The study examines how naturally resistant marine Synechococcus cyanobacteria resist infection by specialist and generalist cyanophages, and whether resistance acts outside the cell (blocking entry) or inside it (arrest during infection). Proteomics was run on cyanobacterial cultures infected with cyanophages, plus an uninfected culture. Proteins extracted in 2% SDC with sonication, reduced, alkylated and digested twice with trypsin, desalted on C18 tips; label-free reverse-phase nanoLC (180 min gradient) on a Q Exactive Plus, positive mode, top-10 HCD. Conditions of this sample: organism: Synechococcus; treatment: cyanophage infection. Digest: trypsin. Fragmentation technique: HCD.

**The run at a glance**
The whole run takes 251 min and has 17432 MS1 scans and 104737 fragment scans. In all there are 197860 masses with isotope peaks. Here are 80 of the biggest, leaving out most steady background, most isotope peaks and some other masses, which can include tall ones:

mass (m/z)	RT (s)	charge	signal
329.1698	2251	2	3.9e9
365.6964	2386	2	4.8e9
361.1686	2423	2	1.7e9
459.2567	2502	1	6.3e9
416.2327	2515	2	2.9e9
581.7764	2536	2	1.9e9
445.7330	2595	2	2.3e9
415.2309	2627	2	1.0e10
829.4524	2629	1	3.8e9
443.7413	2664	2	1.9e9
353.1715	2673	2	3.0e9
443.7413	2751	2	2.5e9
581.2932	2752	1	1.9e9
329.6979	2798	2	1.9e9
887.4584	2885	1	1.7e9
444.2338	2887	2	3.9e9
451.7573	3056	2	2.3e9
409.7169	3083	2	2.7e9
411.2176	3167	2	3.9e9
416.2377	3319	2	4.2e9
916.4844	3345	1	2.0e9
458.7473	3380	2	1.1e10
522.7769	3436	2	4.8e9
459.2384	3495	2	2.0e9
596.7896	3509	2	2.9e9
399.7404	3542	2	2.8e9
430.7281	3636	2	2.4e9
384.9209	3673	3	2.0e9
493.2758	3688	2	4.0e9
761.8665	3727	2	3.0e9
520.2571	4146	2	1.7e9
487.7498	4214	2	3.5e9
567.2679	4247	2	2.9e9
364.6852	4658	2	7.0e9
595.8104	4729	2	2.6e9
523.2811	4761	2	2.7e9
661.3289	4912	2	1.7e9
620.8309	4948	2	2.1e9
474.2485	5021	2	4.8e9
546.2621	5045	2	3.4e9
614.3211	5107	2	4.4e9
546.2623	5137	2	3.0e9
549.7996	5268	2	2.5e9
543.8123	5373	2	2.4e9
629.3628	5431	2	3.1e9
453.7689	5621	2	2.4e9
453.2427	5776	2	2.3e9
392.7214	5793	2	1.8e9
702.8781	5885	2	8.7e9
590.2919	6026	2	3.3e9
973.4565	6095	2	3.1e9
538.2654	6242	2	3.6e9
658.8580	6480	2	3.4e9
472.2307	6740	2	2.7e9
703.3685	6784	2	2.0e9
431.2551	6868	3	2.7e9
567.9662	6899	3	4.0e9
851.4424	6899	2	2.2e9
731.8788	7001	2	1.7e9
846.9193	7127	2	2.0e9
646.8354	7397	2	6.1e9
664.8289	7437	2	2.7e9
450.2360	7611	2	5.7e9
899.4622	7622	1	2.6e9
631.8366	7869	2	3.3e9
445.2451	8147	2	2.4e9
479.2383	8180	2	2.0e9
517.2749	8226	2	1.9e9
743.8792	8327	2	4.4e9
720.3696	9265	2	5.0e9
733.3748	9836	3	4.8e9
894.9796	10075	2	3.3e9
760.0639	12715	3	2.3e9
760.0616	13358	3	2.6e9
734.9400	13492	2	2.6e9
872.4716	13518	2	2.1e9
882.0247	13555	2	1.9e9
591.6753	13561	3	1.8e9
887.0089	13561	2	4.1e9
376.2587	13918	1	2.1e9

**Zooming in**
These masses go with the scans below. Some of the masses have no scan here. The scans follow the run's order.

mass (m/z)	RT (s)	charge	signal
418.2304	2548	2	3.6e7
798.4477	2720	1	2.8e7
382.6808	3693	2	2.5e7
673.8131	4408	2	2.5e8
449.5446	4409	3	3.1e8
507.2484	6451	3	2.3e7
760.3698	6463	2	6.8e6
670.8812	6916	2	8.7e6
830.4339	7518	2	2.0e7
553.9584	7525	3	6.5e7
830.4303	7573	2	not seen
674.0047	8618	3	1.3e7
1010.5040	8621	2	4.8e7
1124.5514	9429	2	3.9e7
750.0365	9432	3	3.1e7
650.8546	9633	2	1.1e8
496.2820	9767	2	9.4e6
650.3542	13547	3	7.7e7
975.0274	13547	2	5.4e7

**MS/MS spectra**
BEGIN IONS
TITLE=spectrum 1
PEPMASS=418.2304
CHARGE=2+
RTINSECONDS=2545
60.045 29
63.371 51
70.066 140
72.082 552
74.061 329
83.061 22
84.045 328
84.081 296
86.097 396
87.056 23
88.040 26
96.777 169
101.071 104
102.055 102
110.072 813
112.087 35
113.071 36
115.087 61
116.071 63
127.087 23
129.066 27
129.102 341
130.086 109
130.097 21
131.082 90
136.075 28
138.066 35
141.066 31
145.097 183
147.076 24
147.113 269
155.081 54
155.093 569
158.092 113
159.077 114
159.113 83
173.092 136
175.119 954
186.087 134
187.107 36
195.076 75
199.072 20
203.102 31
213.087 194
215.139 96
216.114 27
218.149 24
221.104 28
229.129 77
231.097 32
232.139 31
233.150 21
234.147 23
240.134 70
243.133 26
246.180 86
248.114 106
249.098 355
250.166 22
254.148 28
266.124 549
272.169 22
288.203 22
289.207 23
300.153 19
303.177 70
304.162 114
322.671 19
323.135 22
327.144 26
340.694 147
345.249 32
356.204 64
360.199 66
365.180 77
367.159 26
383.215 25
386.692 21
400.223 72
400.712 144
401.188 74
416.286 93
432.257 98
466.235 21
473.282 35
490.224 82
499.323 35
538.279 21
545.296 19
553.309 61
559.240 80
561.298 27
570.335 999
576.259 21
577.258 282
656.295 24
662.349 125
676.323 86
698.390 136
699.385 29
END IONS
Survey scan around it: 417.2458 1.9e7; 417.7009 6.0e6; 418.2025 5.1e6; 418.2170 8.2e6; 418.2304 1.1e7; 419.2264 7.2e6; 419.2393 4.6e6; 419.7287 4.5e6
Ions assigned:
175.12 y1 +R
303.18 y3 +GA
360.20 y4 +G
473.28 y5 +L
570.34 y6 +P
698.39 y7 +Q
266.12 b2 +HQ
158.09 y1-NH3
229.13 y2-NH3
553.31 y6-NH3
248.11 b2-H2O
249.10 b2-NH3
186.09 int. GGA
70.07 immonium P
84.05 immonium Q-NH3
86.10 immonium L/I
101.07 immonium Q
110.07 immonium H
112.09 immonium R-NH3
699.39 y7 iso1
ID: HQPLGGAR
Match confidence: 99%

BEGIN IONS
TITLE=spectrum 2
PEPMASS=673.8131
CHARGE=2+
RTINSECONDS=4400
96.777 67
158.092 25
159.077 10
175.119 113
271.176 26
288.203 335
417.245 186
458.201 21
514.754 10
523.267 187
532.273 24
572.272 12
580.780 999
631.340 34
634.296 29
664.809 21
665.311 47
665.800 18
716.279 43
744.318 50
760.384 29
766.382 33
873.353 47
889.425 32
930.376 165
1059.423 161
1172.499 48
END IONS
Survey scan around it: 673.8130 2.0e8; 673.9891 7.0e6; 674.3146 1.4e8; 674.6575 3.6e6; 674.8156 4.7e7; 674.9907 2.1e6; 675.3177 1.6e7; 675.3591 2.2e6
Ions assigned:
175.12 y1 +R
288.20 y2 +L
417.25 y3 +E
532.27 y4 +D
631.34 y5 +V
760.38 y6 +E
889.43 y7 +E
523.27 y8^2 +R
580.78 y9^2 +D
458.20 b4
716.28 b6 +EE
930.38 b8 +VD
1059.42 b9 +E
1172.50 b10 +L
158.09 y1-NH3
271.18 y2-NH3
514.75 y8-NH3^2
572.27 y9-NH3^2
159.08 a2
664.81 precursor-H2O^2
ID: ADDREEVDELR
Match confidence: 99%

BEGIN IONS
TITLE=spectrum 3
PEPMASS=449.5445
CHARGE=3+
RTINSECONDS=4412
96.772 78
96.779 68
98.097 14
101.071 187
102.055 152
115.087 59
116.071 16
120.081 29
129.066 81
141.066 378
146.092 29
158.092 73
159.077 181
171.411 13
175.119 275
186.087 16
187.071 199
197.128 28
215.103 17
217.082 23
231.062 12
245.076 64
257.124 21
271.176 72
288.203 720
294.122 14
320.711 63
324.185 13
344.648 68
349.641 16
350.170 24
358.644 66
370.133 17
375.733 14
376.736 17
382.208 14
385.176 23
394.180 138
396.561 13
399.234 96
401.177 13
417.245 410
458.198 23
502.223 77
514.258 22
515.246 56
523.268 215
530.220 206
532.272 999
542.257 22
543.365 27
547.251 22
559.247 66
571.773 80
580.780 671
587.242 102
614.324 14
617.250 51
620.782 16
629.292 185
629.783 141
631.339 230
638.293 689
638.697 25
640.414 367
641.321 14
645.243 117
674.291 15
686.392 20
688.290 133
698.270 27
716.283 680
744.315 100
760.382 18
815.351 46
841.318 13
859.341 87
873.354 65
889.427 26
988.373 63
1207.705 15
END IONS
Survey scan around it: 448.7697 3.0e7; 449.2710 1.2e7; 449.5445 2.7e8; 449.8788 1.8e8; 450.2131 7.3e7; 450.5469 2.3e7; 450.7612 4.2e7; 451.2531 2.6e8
Same neutral mass as scan 2, in a different charge state and at about the same time. Recurring here: scan 2's y2, y3, y4, y5, y6, y7, y8^2 and y9^2.
Ions assigned:
175.12 y1 +R
288.20 y2 +L
417.25 y3 +E
532.27 y4 +D
631.34 y5 +V
760.38 y6 +E
889.43 y7 +E
523.27 y8^2 +R
580.78 y9^2 +D
638.29 y10^2 +D
187.07 b2 +AD
458.20 b4 +DR
587.24 b5 +E
294.12 b5^2
716.28 b6 +E
358.64 b6^2
815.35 b7 +V
158.09 y1-NH3
271.18 y2-NH3
399.23 y3-H2O
514.26 y4-H2O
515.25 y4-NH3
571.77 y9-H2O^2
629.29 y10-H2O^2
629.78 y10-NH3^2
698.27 b6-H2O
349.64 b6-H2O^2
159.08 a2
559.25 a5
688.29 a6
215.10 int. VD
217.08 int. DE-CO
231.06 int. DD
245.08 int. DE
401.18 int. DRE
530.22 int. DREE
102.06 immonium E
ID: ADDREEVDELR
Match confidence: 99%

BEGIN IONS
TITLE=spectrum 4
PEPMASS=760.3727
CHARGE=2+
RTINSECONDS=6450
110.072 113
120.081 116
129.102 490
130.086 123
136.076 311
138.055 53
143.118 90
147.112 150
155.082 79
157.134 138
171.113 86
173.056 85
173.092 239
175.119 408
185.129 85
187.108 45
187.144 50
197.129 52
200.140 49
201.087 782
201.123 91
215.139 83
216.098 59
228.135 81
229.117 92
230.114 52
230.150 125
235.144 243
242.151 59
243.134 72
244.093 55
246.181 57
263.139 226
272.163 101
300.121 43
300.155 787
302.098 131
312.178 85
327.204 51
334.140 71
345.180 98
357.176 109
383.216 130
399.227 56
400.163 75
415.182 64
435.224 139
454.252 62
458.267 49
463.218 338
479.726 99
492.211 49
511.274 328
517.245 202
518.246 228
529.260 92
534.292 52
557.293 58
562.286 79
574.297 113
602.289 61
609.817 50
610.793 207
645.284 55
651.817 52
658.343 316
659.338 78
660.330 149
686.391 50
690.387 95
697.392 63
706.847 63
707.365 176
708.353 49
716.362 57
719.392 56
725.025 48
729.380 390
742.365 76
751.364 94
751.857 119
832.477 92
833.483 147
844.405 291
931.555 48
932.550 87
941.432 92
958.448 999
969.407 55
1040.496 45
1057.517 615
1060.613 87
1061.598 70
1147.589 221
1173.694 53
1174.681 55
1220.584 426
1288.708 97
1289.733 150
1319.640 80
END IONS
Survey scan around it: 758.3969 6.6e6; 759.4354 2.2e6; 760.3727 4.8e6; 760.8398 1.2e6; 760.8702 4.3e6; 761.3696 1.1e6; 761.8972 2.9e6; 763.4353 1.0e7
Ions assigned:
175.12 y1 +R
312.18 y2 +H
383.22 y3 +A
454.25 y4 +A
511.27 y5 +G
658.34 y6 +F
729.38 y7 +A
844.41 y8 +D
958.45 y9 +N
479.73 y9^2
1057.52 y10 +V
529.26 y10^2
1220.58 y11 +Y
610.79 y11^2
1319.64 y12 +V
660.33 y12^2
201.09 b2 +AE
300.16 b3 +V
463.22 b4 +Y
562.29 b5 +V
1040.50 y10-NH3
651.82 y12-NH3^2
173.09 a2
272.16 a3
435.22 a4
534.29 a5
751.36 precursor-H2O^2
751.86 precursor-NH3^2
201.12 int. EV-CO
229.12 int. EV
235.14 int. VY-CO
263.14 int. VY
334.14 int. DAF
492.21 int. YVND
110.07 immonium H
120.08 immonium F
136.08 immonium Y
659.34 y6 iso1
ID: AEVYVNDAFGAAHR
Match confidence: 90%

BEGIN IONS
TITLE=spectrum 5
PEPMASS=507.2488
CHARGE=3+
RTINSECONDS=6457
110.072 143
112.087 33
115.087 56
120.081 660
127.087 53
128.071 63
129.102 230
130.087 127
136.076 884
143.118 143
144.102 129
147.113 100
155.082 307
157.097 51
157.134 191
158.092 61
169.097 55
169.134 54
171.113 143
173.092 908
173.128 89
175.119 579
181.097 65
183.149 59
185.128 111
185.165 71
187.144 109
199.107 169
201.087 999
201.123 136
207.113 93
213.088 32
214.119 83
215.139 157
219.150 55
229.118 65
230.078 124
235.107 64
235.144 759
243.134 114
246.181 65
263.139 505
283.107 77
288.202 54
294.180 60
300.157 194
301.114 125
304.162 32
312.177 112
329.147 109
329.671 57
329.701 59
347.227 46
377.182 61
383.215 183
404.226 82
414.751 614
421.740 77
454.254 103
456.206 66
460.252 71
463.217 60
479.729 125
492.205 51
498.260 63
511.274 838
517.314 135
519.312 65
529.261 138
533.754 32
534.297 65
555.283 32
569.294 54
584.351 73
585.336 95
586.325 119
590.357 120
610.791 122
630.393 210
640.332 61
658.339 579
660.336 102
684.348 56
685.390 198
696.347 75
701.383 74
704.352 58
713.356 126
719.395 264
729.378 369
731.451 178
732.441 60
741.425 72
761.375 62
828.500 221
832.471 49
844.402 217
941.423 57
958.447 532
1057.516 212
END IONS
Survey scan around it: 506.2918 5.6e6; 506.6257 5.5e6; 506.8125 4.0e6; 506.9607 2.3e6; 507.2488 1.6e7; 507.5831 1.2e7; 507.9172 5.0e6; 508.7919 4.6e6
Same neutral mass as scan 4, at another charge and at about the same time. Shared peaks include scan 4's y7, y8, y9, y9^2, y10, y10^2, y11^2 and y12^2.
Ions assigned:
175.12 y1 +R
312.18 y2 +H
383.22 y3 +A
454.25 y4 +A
511.27 y5 +G
658.34 y6 +F
329.67 y6^2
729.38 y7 +A
844.40 y8 +D
958.45 y9 +N
479.73 y9^2
1057.52 y10 +V
529.26 y10^2
610.79 y11^2 +Y
660.34 y12^2 +V
201.09 b2 +AE
300.16 b3 +V
463.22 b4 +Y
158.09 y1-NH3
941.42 y9-NH3
173.09 a2
201.12 int. EV-CO
214.12 int. VN
229.12 int. EV
230.08 int. ND
235.14 int. VY-CO
263.14 int. VY
301.11 int. NDA
329.15 int. VND
377.18 int. YVN
492.21 int. YVND
110.07 immonium H
112.09 immonium R-NH3
120.08 immonium F
136.08 immonium Y
ID: AEVYVNDAFGAAHR
Match confidence: 99%

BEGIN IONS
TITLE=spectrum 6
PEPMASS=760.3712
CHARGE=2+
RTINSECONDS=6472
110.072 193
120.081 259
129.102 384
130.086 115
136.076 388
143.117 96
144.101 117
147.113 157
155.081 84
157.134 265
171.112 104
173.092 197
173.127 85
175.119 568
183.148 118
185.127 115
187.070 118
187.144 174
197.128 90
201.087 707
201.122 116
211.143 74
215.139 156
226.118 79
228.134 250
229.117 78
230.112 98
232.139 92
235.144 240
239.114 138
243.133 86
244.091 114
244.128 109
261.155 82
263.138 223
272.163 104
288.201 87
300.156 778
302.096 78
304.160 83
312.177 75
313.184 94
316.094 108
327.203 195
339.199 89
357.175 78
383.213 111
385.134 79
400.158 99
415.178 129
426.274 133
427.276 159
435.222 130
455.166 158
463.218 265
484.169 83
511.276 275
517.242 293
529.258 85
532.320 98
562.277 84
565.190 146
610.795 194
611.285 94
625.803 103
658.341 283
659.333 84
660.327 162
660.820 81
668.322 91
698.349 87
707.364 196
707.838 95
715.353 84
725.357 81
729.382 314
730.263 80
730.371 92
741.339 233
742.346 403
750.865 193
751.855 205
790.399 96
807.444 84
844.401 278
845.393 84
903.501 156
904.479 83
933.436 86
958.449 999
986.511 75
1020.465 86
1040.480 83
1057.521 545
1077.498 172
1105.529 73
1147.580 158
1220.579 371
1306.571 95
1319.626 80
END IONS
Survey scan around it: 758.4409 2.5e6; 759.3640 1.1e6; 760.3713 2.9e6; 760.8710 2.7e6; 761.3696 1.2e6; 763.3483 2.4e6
The same precursor as scan 4 and at about the same time. Recurring here: that scan's y7, y8, y9, y10, y10^2, y11, y11^2 and y12^2.
Ions assigned:
175.12 y1 +R
312.18 y2 +H
383.21 y3 +A
511.28 y5 +GA
658.34 y6 +F
729.38 y7 +A
844.40 y8 +D
958.45 y9 +N
1057.52 y10 +V
529.26 y10^2
1220.58 y11 +Y
610.80 y11^2
660.33 y12^2 +V
201.09 b2 +AE
300.16 b3 +V
463.22 b4 +Y
1040.48 y10-NH3
173.09 a2
272.16 a3
435.22 a4
751.86 precursor-NH3^2
187.07 int. DA
201.12 int. EV-CO
229.12 int. EV
235.14 int. VY-CO
263.14 int. VY
110.07 immonium H
120.08 immonium F
136.08 immonium Y
659.33 y6 iso1
660.82 y12^2 iso1
845.39 y8 iso1
ID: AEVYVNDAFGAAHR
Match confidence: 99%

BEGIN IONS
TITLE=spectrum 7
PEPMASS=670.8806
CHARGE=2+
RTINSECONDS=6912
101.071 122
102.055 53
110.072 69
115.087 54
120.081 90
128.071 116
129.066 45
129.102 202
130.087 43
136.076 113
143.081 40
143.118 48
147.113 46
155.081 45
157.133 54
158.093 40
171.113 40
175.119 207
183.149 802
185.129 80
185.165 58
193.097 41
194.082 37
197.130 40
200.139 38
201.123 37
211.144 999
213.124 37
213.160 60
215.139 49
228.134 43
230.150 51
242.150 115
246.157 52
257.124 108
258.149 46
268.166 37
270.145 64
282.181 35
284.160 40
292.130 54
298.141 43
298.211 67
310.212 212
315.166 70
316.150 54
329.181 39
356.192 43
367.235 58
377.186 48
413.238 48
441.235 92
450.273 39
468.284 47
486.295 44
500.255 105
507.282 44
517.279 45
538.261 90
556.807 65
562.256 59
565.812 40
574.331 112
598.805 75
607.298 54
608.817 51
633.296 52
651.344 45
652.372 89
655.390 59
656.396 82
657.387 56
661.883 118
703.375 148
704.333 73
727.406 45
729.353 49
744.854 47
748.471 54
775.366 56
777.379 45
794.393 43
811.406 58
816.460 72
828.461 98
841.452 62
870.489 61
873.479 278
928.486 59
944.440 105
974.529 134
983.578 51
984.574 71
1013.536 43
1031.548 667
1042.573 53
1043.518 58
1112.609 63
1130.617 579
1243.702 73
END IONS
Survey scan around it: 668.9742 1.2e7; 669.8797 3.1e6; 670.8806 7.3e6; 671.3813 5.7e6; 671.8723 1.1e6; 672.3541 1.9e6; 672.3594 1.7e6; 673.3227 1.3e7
Ions assigned:
175.12 y1 +R
246.16 y2 +A
574.33 y5 +TQV
703.38 y6 +E
816.46 y7 +L
873.48 y8 +G
974.53 y9 +T
1031.55 y10 +G
1130.62 y11 +V
565.81 y11^2
1243.70 y12 +L
211.14 b2 +PL
310.21 b3 +V
367.24 b4 +G
468.28 b5 +T
158.09 y1-NH3
1013.54 y10-H2O
1112.61 y11-H2O
556.81 y11-H2O^2
450.27 b5-H2O
183.15 a2
143.12 int. GL-CO
171.11 int. GL
185.17 int. LV-CO
200.14 int. QV-CO
213.16 int. LV
228.13 int. QV
258.15 int. VGT
315.17 int. VGTG
329.18 int. TQV
101.07 immonium Q
102.06 immonium E
ID: PLVGTGLETQVAR
Match confidence: 99%

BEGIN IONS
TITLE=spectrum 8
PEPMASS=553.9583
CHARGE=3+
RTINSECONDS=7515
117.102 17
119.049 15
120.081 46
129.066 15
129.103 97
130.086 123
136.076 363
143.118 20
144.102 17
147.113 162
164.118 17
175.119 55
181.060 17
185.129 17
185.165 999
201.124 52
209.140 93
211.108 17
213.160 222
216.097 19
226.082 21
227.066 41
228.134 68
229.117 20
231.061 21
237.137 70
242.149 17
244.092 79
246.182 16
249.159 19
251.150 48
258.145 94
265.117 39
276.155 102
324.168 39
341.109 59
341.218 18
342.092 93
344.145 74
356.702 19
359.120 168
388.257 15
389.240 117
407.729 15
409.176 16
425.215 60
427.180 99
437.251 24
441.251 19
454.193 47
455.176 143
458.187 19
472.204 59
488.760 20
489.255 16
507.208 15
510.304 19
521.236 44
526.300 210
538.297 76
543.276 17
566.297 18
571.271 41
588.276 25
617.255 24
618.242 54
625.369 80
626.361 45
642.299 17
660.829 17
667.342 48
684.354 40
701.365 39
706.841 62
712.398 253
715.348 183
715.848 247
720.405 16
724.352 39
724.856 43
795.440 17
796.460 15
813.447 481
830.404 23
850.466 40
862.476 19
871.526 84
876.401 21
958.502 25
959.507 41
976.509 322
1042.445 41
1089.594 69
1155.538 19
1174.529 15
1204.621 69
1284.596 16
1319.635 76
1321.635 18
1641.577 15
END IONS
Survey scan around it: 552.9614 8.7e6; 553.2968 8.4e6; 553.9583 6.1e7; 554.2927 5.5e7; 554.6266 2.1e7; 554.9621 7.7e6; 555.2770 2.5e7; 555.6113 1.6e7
Ions assigned: no assignments
ID: no confident match

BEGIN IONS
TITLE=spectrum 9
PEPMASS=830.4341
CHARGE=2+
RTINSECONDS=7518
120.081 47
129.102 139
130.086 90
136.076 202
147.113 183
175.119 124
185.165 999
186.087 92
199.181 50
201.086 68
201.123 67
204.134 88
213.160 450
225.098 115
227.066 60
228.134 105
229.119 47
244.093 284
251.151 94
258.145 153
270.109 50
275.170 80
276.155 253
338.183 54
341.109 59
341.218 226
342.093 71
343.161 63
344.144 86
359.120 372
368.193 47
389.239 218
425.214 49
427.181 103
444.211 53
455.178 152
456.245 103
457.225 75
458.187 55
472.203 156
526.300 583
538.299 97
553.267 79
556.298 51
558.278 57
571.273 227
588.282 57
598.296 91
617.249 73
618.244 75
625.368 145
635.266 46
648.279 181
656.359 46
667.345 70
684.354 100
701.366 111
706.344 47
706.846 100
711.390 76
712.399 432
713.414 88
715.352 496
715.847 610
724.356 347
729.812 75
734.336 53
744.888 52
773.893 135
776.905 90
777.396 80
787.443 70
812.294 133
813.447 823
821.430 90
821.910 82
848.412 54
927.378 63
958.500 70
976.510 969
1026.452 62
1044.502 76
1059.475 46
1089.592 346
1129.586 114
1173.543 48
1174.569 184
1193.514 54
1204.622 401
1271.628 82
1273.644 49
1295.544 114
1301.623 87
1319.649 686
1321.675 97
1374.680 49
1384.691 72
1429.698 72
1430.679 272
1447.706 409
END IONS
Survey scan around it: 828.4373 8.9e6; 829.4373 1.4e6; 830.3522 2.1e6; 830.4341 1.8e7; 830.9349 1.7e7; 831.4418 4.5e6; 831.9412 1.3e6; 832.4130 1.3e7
Ions assigned: no assignments
ID: not identified

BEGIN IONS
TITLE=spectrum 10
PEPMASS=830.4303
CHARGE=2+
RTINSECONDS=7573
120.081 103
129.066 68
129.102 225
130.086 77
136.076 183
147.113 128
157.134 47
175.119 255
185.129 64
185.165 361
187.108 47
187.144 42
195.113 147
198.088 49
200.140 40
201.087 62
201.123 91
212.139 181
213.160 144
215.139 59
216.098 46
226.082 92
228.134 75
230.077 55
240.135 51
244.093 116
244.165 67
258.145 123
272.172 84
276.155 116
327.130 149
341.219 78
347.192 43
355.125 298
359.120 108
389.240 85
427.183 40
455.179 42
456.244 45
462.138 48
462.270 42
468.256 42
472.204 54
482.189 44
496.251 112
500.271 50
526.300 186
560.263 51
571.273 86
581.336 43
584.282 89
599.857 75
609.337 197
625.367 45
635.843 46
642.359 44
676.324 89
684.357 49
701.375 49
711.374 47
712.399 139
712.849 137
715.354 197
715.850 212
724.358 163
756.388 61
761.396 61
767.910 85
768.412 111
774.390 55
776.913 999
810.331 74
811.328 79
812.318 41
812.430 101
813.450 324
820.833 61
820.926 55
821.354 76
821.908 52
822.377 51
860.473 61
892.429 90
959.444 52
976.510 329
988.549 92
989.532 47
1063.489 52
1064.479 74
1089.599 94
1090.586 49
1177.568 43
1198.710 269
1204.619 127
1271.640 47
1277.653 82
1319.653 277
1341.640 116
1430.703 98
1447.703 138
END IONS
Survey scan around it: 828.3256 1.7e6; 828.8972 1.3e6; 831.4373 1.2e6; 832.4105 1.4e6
Ions assigned: no assignments
ID: unidentified

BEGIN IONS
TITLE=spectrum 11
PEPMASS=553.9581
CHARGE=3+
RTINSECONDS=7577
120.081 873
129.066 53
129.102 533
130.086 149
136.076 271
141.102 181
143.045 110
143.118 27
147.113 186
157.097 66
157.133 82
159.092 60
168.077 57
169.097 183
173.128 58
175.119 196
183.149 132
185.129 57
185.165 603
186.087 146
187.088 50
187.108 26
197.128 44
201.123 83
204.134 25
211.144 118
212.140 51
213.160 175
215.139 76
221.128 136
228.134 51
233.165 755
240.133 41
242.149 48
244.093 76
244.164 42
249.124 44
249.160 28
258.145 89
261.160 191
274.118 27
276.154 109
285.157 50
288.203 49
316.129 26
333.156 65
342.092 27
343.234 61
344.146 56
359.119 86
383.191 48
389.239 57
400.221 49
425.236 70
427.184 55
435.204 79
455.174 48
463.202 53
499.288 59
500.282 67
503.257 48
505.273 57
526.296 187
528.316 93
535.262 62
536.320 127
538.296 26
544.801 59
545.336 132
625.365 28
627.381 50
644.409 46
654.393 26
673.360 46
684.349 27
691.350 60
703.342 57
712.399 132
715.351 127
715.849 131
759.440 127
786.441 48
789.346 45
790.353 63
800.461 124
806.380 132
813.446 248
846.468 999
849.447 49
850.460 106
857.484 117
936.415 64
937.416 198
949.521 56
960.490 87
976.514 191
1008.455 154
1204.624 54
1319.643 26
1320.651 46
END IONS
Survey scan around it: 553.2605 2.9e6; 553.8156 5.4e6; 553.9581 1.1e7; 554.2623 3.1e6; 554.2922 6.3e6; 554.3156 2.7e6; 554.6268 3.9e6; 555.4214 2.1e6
Ions assigned: no assignments
ID: unknown

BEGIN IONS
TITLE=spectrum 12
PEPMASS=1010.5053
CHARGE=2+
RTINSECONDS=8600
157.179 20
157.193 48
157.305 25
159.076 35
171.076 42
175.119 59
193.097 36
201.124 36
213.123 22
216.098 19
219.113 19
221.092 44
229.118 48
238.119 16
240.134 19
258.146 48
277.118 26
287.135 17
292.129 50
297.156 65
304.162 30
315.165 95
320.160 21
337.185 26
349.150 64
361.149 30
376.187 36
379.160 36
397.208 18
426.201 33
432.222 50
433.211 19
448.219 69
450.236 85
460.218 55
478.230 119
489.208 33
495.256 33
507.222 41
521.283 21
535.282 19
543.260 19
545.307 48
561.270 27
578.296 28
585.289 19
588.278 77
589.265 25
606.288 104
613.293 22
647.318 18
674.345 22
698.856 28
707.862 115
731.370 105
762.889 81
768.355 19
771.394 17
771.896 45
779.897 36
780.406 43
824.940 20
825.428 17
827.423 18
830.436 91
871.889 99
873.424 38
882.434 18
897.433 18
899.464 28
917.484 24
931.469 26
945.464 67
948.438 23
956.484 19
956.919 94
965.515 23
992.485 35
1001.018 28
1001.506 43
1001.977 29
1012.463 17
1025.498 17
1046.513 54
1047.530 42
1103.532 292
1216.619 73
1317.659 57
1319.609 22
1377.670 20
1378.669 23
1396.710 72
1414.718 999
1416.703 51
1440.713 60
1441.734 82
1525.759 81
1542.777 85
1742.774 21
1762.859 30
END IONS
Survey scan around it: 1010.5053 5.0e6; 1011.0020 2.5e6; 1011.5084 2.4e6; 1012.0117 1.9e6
Ions assigned:
175.12 y1 +R
304.16 y2 +E
432.22 y3 +Q
545.31 y4 +L
674.35 y5 +E
731.37 y6 +G
830.44 y7 +V
945.46 y8 +D
1046.51 y9 +T
1103.53 y10 +G
1216.62 y11 +L
1317.66 y12 +T
1414.72 y13 +P
707.86 y13^2
1542.78 y14 +Q
771.90 y14^2
1762.86 y16 +GY
931.47 y17^2 +V
159.08 b2 +SA
258.15 b3 +V
315.17 b4 +G
478.23 b5 +Y
606.29 b6 +Q
287.14 y2-NH3
543.26 y10-H2O^2
1396.71 y13-H2O
698.86 y13-H2O^2
1525.76 y14-NH3
762.89 y14-H2O^2
873.42 y16-NH3^2
240.13 b3-H2O
297.16 b4-H2O
460.22 b5-H2O
588.28 b6-H2O
589.27 b6-NH3
899.46 b9-H2O
956.48 b10-H2O
450.24 a5
578.30 a6
1001.51 precursor-H2O^2
193.10 int. GY-CO
221.09 int. GY
292.13 int. YQ
320.16 int. VGY
349.15 int. GYQ
448.22 int. VGYQ
585.29 int. PTLGTD
1047.53 y9 iso1
ID: SAVGYQPTLGTDVGELQER
Match confidence: 99%

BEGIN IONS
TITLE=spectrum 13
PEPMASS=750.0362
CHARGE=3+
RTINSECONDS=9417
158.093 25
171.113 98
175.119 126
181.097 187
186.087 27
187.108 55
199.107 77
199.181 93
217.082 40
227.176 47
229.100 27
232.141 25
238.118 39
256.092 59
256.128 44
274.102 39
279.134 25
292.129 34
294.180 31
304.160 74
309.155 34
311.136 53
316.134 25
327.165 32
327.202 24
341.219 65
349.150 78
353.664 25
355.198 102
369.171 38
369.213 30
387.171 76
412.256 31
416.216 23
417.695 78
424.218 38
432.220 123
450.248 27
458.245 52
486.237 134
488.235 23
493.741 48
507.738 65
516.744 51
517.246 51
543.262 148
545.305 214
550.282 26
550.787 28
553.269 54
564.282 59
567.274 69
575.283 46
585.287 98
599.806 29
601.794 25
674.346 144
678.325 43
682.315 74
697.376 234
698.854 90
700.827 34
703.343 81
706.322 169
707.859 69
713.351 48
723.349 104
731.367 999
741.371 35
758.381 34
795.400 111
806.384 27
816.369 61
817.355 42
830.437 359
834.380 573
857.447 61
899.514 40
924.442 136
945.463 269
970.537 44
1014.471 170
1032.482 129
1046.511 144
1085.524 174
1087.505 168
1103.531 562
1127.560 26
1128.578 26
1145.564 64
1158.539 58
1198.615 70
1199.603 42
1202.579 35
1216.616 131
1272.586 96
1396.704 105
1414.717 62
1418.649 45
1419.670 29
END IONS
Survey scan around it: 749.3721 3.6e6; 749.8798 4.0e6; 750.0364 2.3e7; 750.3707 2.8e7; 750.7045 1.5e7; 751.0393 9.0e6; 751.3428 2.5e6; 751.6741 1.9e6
Compared with scan 12, this peptide measures about 228.09 Da heavier. Shared peaks include scan 12's y6, y7, y8, y9, y10, y11, y13 and y13^2. Moved by the same mass: that scan's b2 to 387.17 (b4 here), b3 to 486.24 (b5 here), b4 to 543.26 (b6 here), b5 to 706.32 (b7 here), b6 to 834.38 (b8 here).
Ions assigned:
175.12 y1 +R
304.16 y2 +E
432.22 y3 +Q
545.31 y4 +L
674.35 y5 +E
731.37 y6 +G
830.44 y7 +V
945.46 y8 +D
1046.51 y9 +T
1103.53 y10 +G
1216.62 y11 +L
1414.72 y13 +PT
707.86 y13^2
229.10 b2 +MP
316.13 b3 +S
387.17 b4 +A
486.24 b5 +V
543.26 b6 +G
706.32 b7 +Y
834.38 b8 +Q
1032.48 b10 +PT
1145.56 b11 +L
1202.58 b12 +G
1418.65 b14 +TD
158.09 y1-NH3
713.35 y6-H2O
1085.52 y10-H2O
1198.62 y11-H2O
599.81 y11-H2O^2
1396.70 y13-H2O
698.85 y13-H2O^2
816.37 b8-H2O
817.36 b8-NH3
1014.47 b10-H2O
1127.56 b11-H2O
458.25 a5
678.33 a7
806.38 a8
171.11 int. AV
181.10 int. PT-H2O
199.11 int. PT
217.08 int. TD
238.12 int. PSA-H2O
256.09 int. GTD-H2O
256.13 int. PSA
274.10 int. GTD
292.13 int. YQ
309.16 int. QPT-H2O
327.17 int. QPT
349.15 int. GYQ
355.20 int. PSAV
369.21 int. PTLG
575.28 int. PSAVGY
585.29 int. PTLGTD
1128.58 b11-H2O iso1
1199.60 y11-H2O iso1
1419.67 b14 iso1
ID: MPSAVGYQPTLGTDVGELQER
Match confidence: 95%

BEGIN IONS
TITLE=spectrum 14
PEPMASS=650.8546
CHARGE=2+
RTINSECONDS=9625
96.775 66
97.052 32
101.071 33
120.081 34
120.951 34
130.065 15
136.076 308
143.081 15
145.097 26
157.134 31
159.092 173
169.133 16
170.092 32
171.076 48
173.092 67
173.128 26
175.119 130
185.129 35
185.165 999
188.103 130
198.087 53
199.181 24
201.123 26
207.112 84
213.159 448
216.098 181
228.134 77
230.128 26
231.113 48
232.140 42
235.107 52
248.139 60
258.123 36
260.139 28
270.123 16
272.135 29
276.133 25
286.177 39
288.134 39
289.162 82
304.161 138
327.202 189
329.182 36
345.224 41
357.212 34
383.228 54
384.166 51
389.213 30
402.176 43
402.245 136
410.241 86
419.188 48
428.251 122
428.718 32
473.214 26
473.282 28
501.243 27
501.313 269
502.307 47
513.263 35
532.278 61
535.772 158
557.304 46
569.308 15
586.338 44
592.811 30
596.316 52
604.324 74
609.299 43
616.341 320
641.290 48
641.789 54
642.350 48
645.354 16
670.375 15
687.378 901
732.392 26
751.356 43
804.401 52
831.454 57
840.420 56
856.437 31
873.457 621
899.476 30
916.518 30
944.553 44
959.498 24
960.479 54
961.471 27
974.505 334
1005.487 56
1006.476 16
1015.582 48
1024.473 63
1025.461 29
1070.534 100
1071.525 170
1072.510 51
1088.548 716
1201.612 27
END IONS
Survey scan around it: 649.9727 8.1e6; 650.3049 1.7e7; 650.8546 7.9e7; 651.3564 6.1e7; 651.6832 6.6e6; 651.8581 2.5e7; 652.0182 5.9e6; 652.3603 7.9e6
Ions assigned:
175.12 y1 +R
289.16 y2 +N
402.25 y3 +L
501.31 y4 +V
616.34 y5 +D
687.38 y6 +A
873.46 y7 +W
974.51 y8 +T
1088.55 y9 +N
213.16 b2 +VL
327.20 b3 +N
428.25 b4 +T
272.14 y2-NH3
856.44 y7-NH3
428.72 y7-NH3^2
1070.53 y9-H2O
1071.53 y9-NH3
535.77 y9-H2O^2
592.81 y10-NH3^2
410.24 b4-H2O
596.32 b5-H2O
185.17 a2
188.10 int. NT-CO
198.09 int. NT-H2O
216.10 int. NT
228.13 int. LN
230.13 int. WA-CO
258.12 int. WA
260.14 int. TW-CO
270.12 int. TW-H2O
288.13 int. TW
329.18 int. LNT
384.17 int. NTW-H2O
402.18 int. NTW
473.21 int. NTWA
159.09 immonium W
1072.51 y9-NH3 iso1
ID: VLNTWADVLNR
Match confidence: 50%
Other possibilities: VINTWADVLNR, 50%
I/L variants: identical fragment masses.

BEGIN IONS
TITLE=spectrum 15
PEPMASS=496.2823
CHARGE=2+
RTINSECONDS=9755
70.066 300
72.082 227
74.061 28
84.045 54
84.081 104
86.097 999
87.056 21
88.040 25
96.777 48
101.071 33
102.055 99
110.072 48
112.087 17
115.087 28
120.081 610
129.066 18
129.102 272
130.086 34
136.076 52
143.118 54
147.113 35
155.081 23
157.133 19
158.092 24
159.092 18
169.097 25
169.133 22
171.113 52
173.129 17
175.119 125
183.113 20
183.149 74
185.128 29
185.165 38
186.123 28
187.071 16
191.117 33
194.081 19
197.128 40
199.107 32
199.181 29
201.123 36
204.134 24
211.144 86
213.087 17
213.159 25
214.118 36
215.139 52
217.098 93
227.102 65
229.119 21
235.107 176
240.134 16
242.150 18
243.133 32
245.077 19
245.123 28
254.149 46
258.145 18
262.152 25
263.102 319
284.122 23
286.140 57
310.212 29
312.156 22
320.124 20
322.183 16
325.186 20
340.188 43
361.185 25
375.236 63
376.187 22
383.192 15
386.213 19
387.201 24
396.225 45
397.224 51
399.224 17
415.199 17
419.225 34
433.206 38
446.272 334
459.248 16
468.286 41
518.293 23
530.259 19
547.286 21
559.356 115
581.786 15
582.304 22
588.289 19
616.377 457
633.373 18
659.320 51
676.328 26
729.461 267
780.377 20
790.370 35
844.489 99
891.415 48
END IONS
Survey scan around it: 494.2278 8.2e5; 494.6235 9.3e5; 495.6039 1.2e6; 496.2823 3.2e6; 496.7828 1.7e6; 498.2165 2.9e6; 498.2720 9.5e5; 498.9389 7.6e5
Ions assigned:
175.12 y1 +R
262.15 y2 +S
375.24 y3 +L
446.27 y4 +A
559.36 y5 +I
616.38 y6 +G
729.46 y7 +L
844.49 y8 +D
263.10 b2 +FD
376.19 b3 +L
433.21 b4 +G
158.09 y1-NH3
245.12 y2-NH3
415.20 b4-H2O
235.11 a2
143.12 int. LG-CO
157.13 int. IA-CO
171.11 int. LG
173.13 int. LS-CO
183.11 int. LS-H2O
185.13 int. IA
201.12 int. LS
229.12 int. DL
242.15 int. GIA
286.14 int. DLG
399.22 int. DLGI
86.10 immonium L/I
88.04 immonium D
112.09 immonium R-NH3
120.08 immonium F
ID: FDLGIALSR
Match confidence: 99%

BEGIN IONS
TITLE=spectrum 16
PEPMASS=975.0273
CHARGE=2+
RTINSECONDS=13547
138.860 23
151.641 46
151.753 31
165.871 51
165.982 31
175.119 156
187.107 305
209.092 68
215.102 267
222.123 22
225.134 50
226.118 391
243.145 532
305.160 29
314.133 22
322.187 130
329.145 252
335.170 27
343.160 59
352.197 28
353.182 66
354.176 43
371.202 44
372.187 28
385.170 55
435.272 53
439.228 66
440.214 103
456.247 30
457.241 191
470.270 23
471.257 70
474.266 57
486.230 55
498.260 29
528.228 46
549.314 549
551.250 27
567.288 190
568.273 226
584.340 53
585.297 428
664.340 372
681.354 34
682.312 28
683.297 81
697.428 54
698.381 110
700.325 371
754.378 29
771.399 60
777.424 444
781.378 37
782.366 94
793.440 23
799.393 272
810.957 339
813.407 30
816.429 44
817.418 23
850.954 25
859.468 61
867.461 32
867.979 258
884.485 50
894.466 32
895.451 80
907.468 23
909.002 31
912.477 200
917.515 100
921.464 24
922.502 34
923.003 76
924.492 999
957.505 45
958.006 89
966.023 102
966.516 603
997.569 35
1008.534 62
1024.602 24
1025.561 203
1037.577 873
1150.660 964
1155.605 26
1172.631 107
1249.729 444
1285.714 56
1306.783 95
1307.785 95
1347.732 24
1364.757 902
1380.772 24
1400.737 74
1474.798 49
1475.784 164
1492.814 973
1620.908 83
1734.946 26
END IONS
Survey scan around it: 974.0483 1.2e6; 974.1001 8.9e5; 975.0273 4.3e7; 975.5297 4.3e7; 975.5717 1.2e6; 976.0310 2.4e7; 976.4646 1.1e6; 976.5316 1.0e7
Ions assigned:
175.12 y1 +R
322.19 y2 +F
435.27 y3 +I
549.31 y4 +N
664.34 y5 +D
777.42 y6 +I
924.49 y7 +F
1037.58 y8 +L
1150.66 y9 +L
1249.73 y10 +V
1364.76 y11 +D
1492.81 y12 +Q
1620.91 y13 +K
810.96 y13^2
1734.95 y14 +N
867.98 y14^2
917.52 y15^2 +V
215.10 b2 +DV
329.15 b3 +N
457.24 b4 +K
585.30 b5 +Q
700.33 b6 +D
799.39 b7 +V
912.48 b8 +L
1025.56 b9 +L
1172.63 b10 +F
1285.71 b11 +I
1400.74 b12 +D
305.16 y2-NH3
907.47 y7-NH3
1347.73 y11-NH3
1474.80 y12-H2O
1475.78 y12-NH3
859.47 y14-NH3^2
909.00 y15-NH3^2
439.23 b4-H2O
440.21 b4-NH3
567.29 b5-H2O
568.27 b5-NH3
682.31 b6-H2O
683.30 b6-NH3
781.38 b7-H2O
782.37 b7-NH3
894.47 b8-H2O
895.45 b8-NH3
1008.53 b9-NH3
1155.61 b10-NH3
187.11 a2
771.40 a7
884.49 a8
997.57 a9
966.02 precursor-H2O^2
966.52 precursor-NH3^2
243.15 int. NK
343.16 int. QDV
371.20 int. NKQ
372.19 int. KQD
456.25 int. QDVL
470.27 int. VNKQ
471.26 int. KQDV
486.23 int. NKQD
ID: DVNKQDVLLFIDNIFR
Match confidence: 99%

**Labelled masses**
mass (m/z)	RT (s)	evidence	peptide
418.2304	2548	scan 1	HQPLGGAR
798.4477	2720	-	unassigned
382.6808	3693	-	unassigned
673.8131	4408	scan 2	ADDREEVDELR
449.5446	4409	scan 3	ADDREEVDELR
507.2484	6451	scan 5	AEVYVNDAFGAAHR
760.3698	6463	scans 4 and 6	AEVYVNDAFGAAHR
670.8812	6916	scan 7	PLVGTGLETQVAR
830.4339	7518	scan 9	unassigned
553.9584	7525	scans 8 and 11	unassigned
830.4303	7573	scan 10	unassigned
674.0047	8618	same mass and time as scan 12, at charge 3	SAVGYQPTLGTDVGELQER
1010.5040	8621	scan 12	SAVGYQPTLGTDVGELQER
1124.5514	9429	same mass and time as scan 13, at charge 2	MPSAVGYQPTLGTDVGELQER
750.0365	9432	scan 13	MPSAVGYQPTLGTDVGELQER
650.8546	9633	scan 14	VLNTWADVLNR (I or L uncertain)
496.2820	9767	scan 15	FDLGIALSR
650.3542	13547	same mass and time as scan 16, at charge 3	DVNKQDVLLFIDNIFR
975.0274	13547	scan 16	DVNKQDVLLFIDNIFR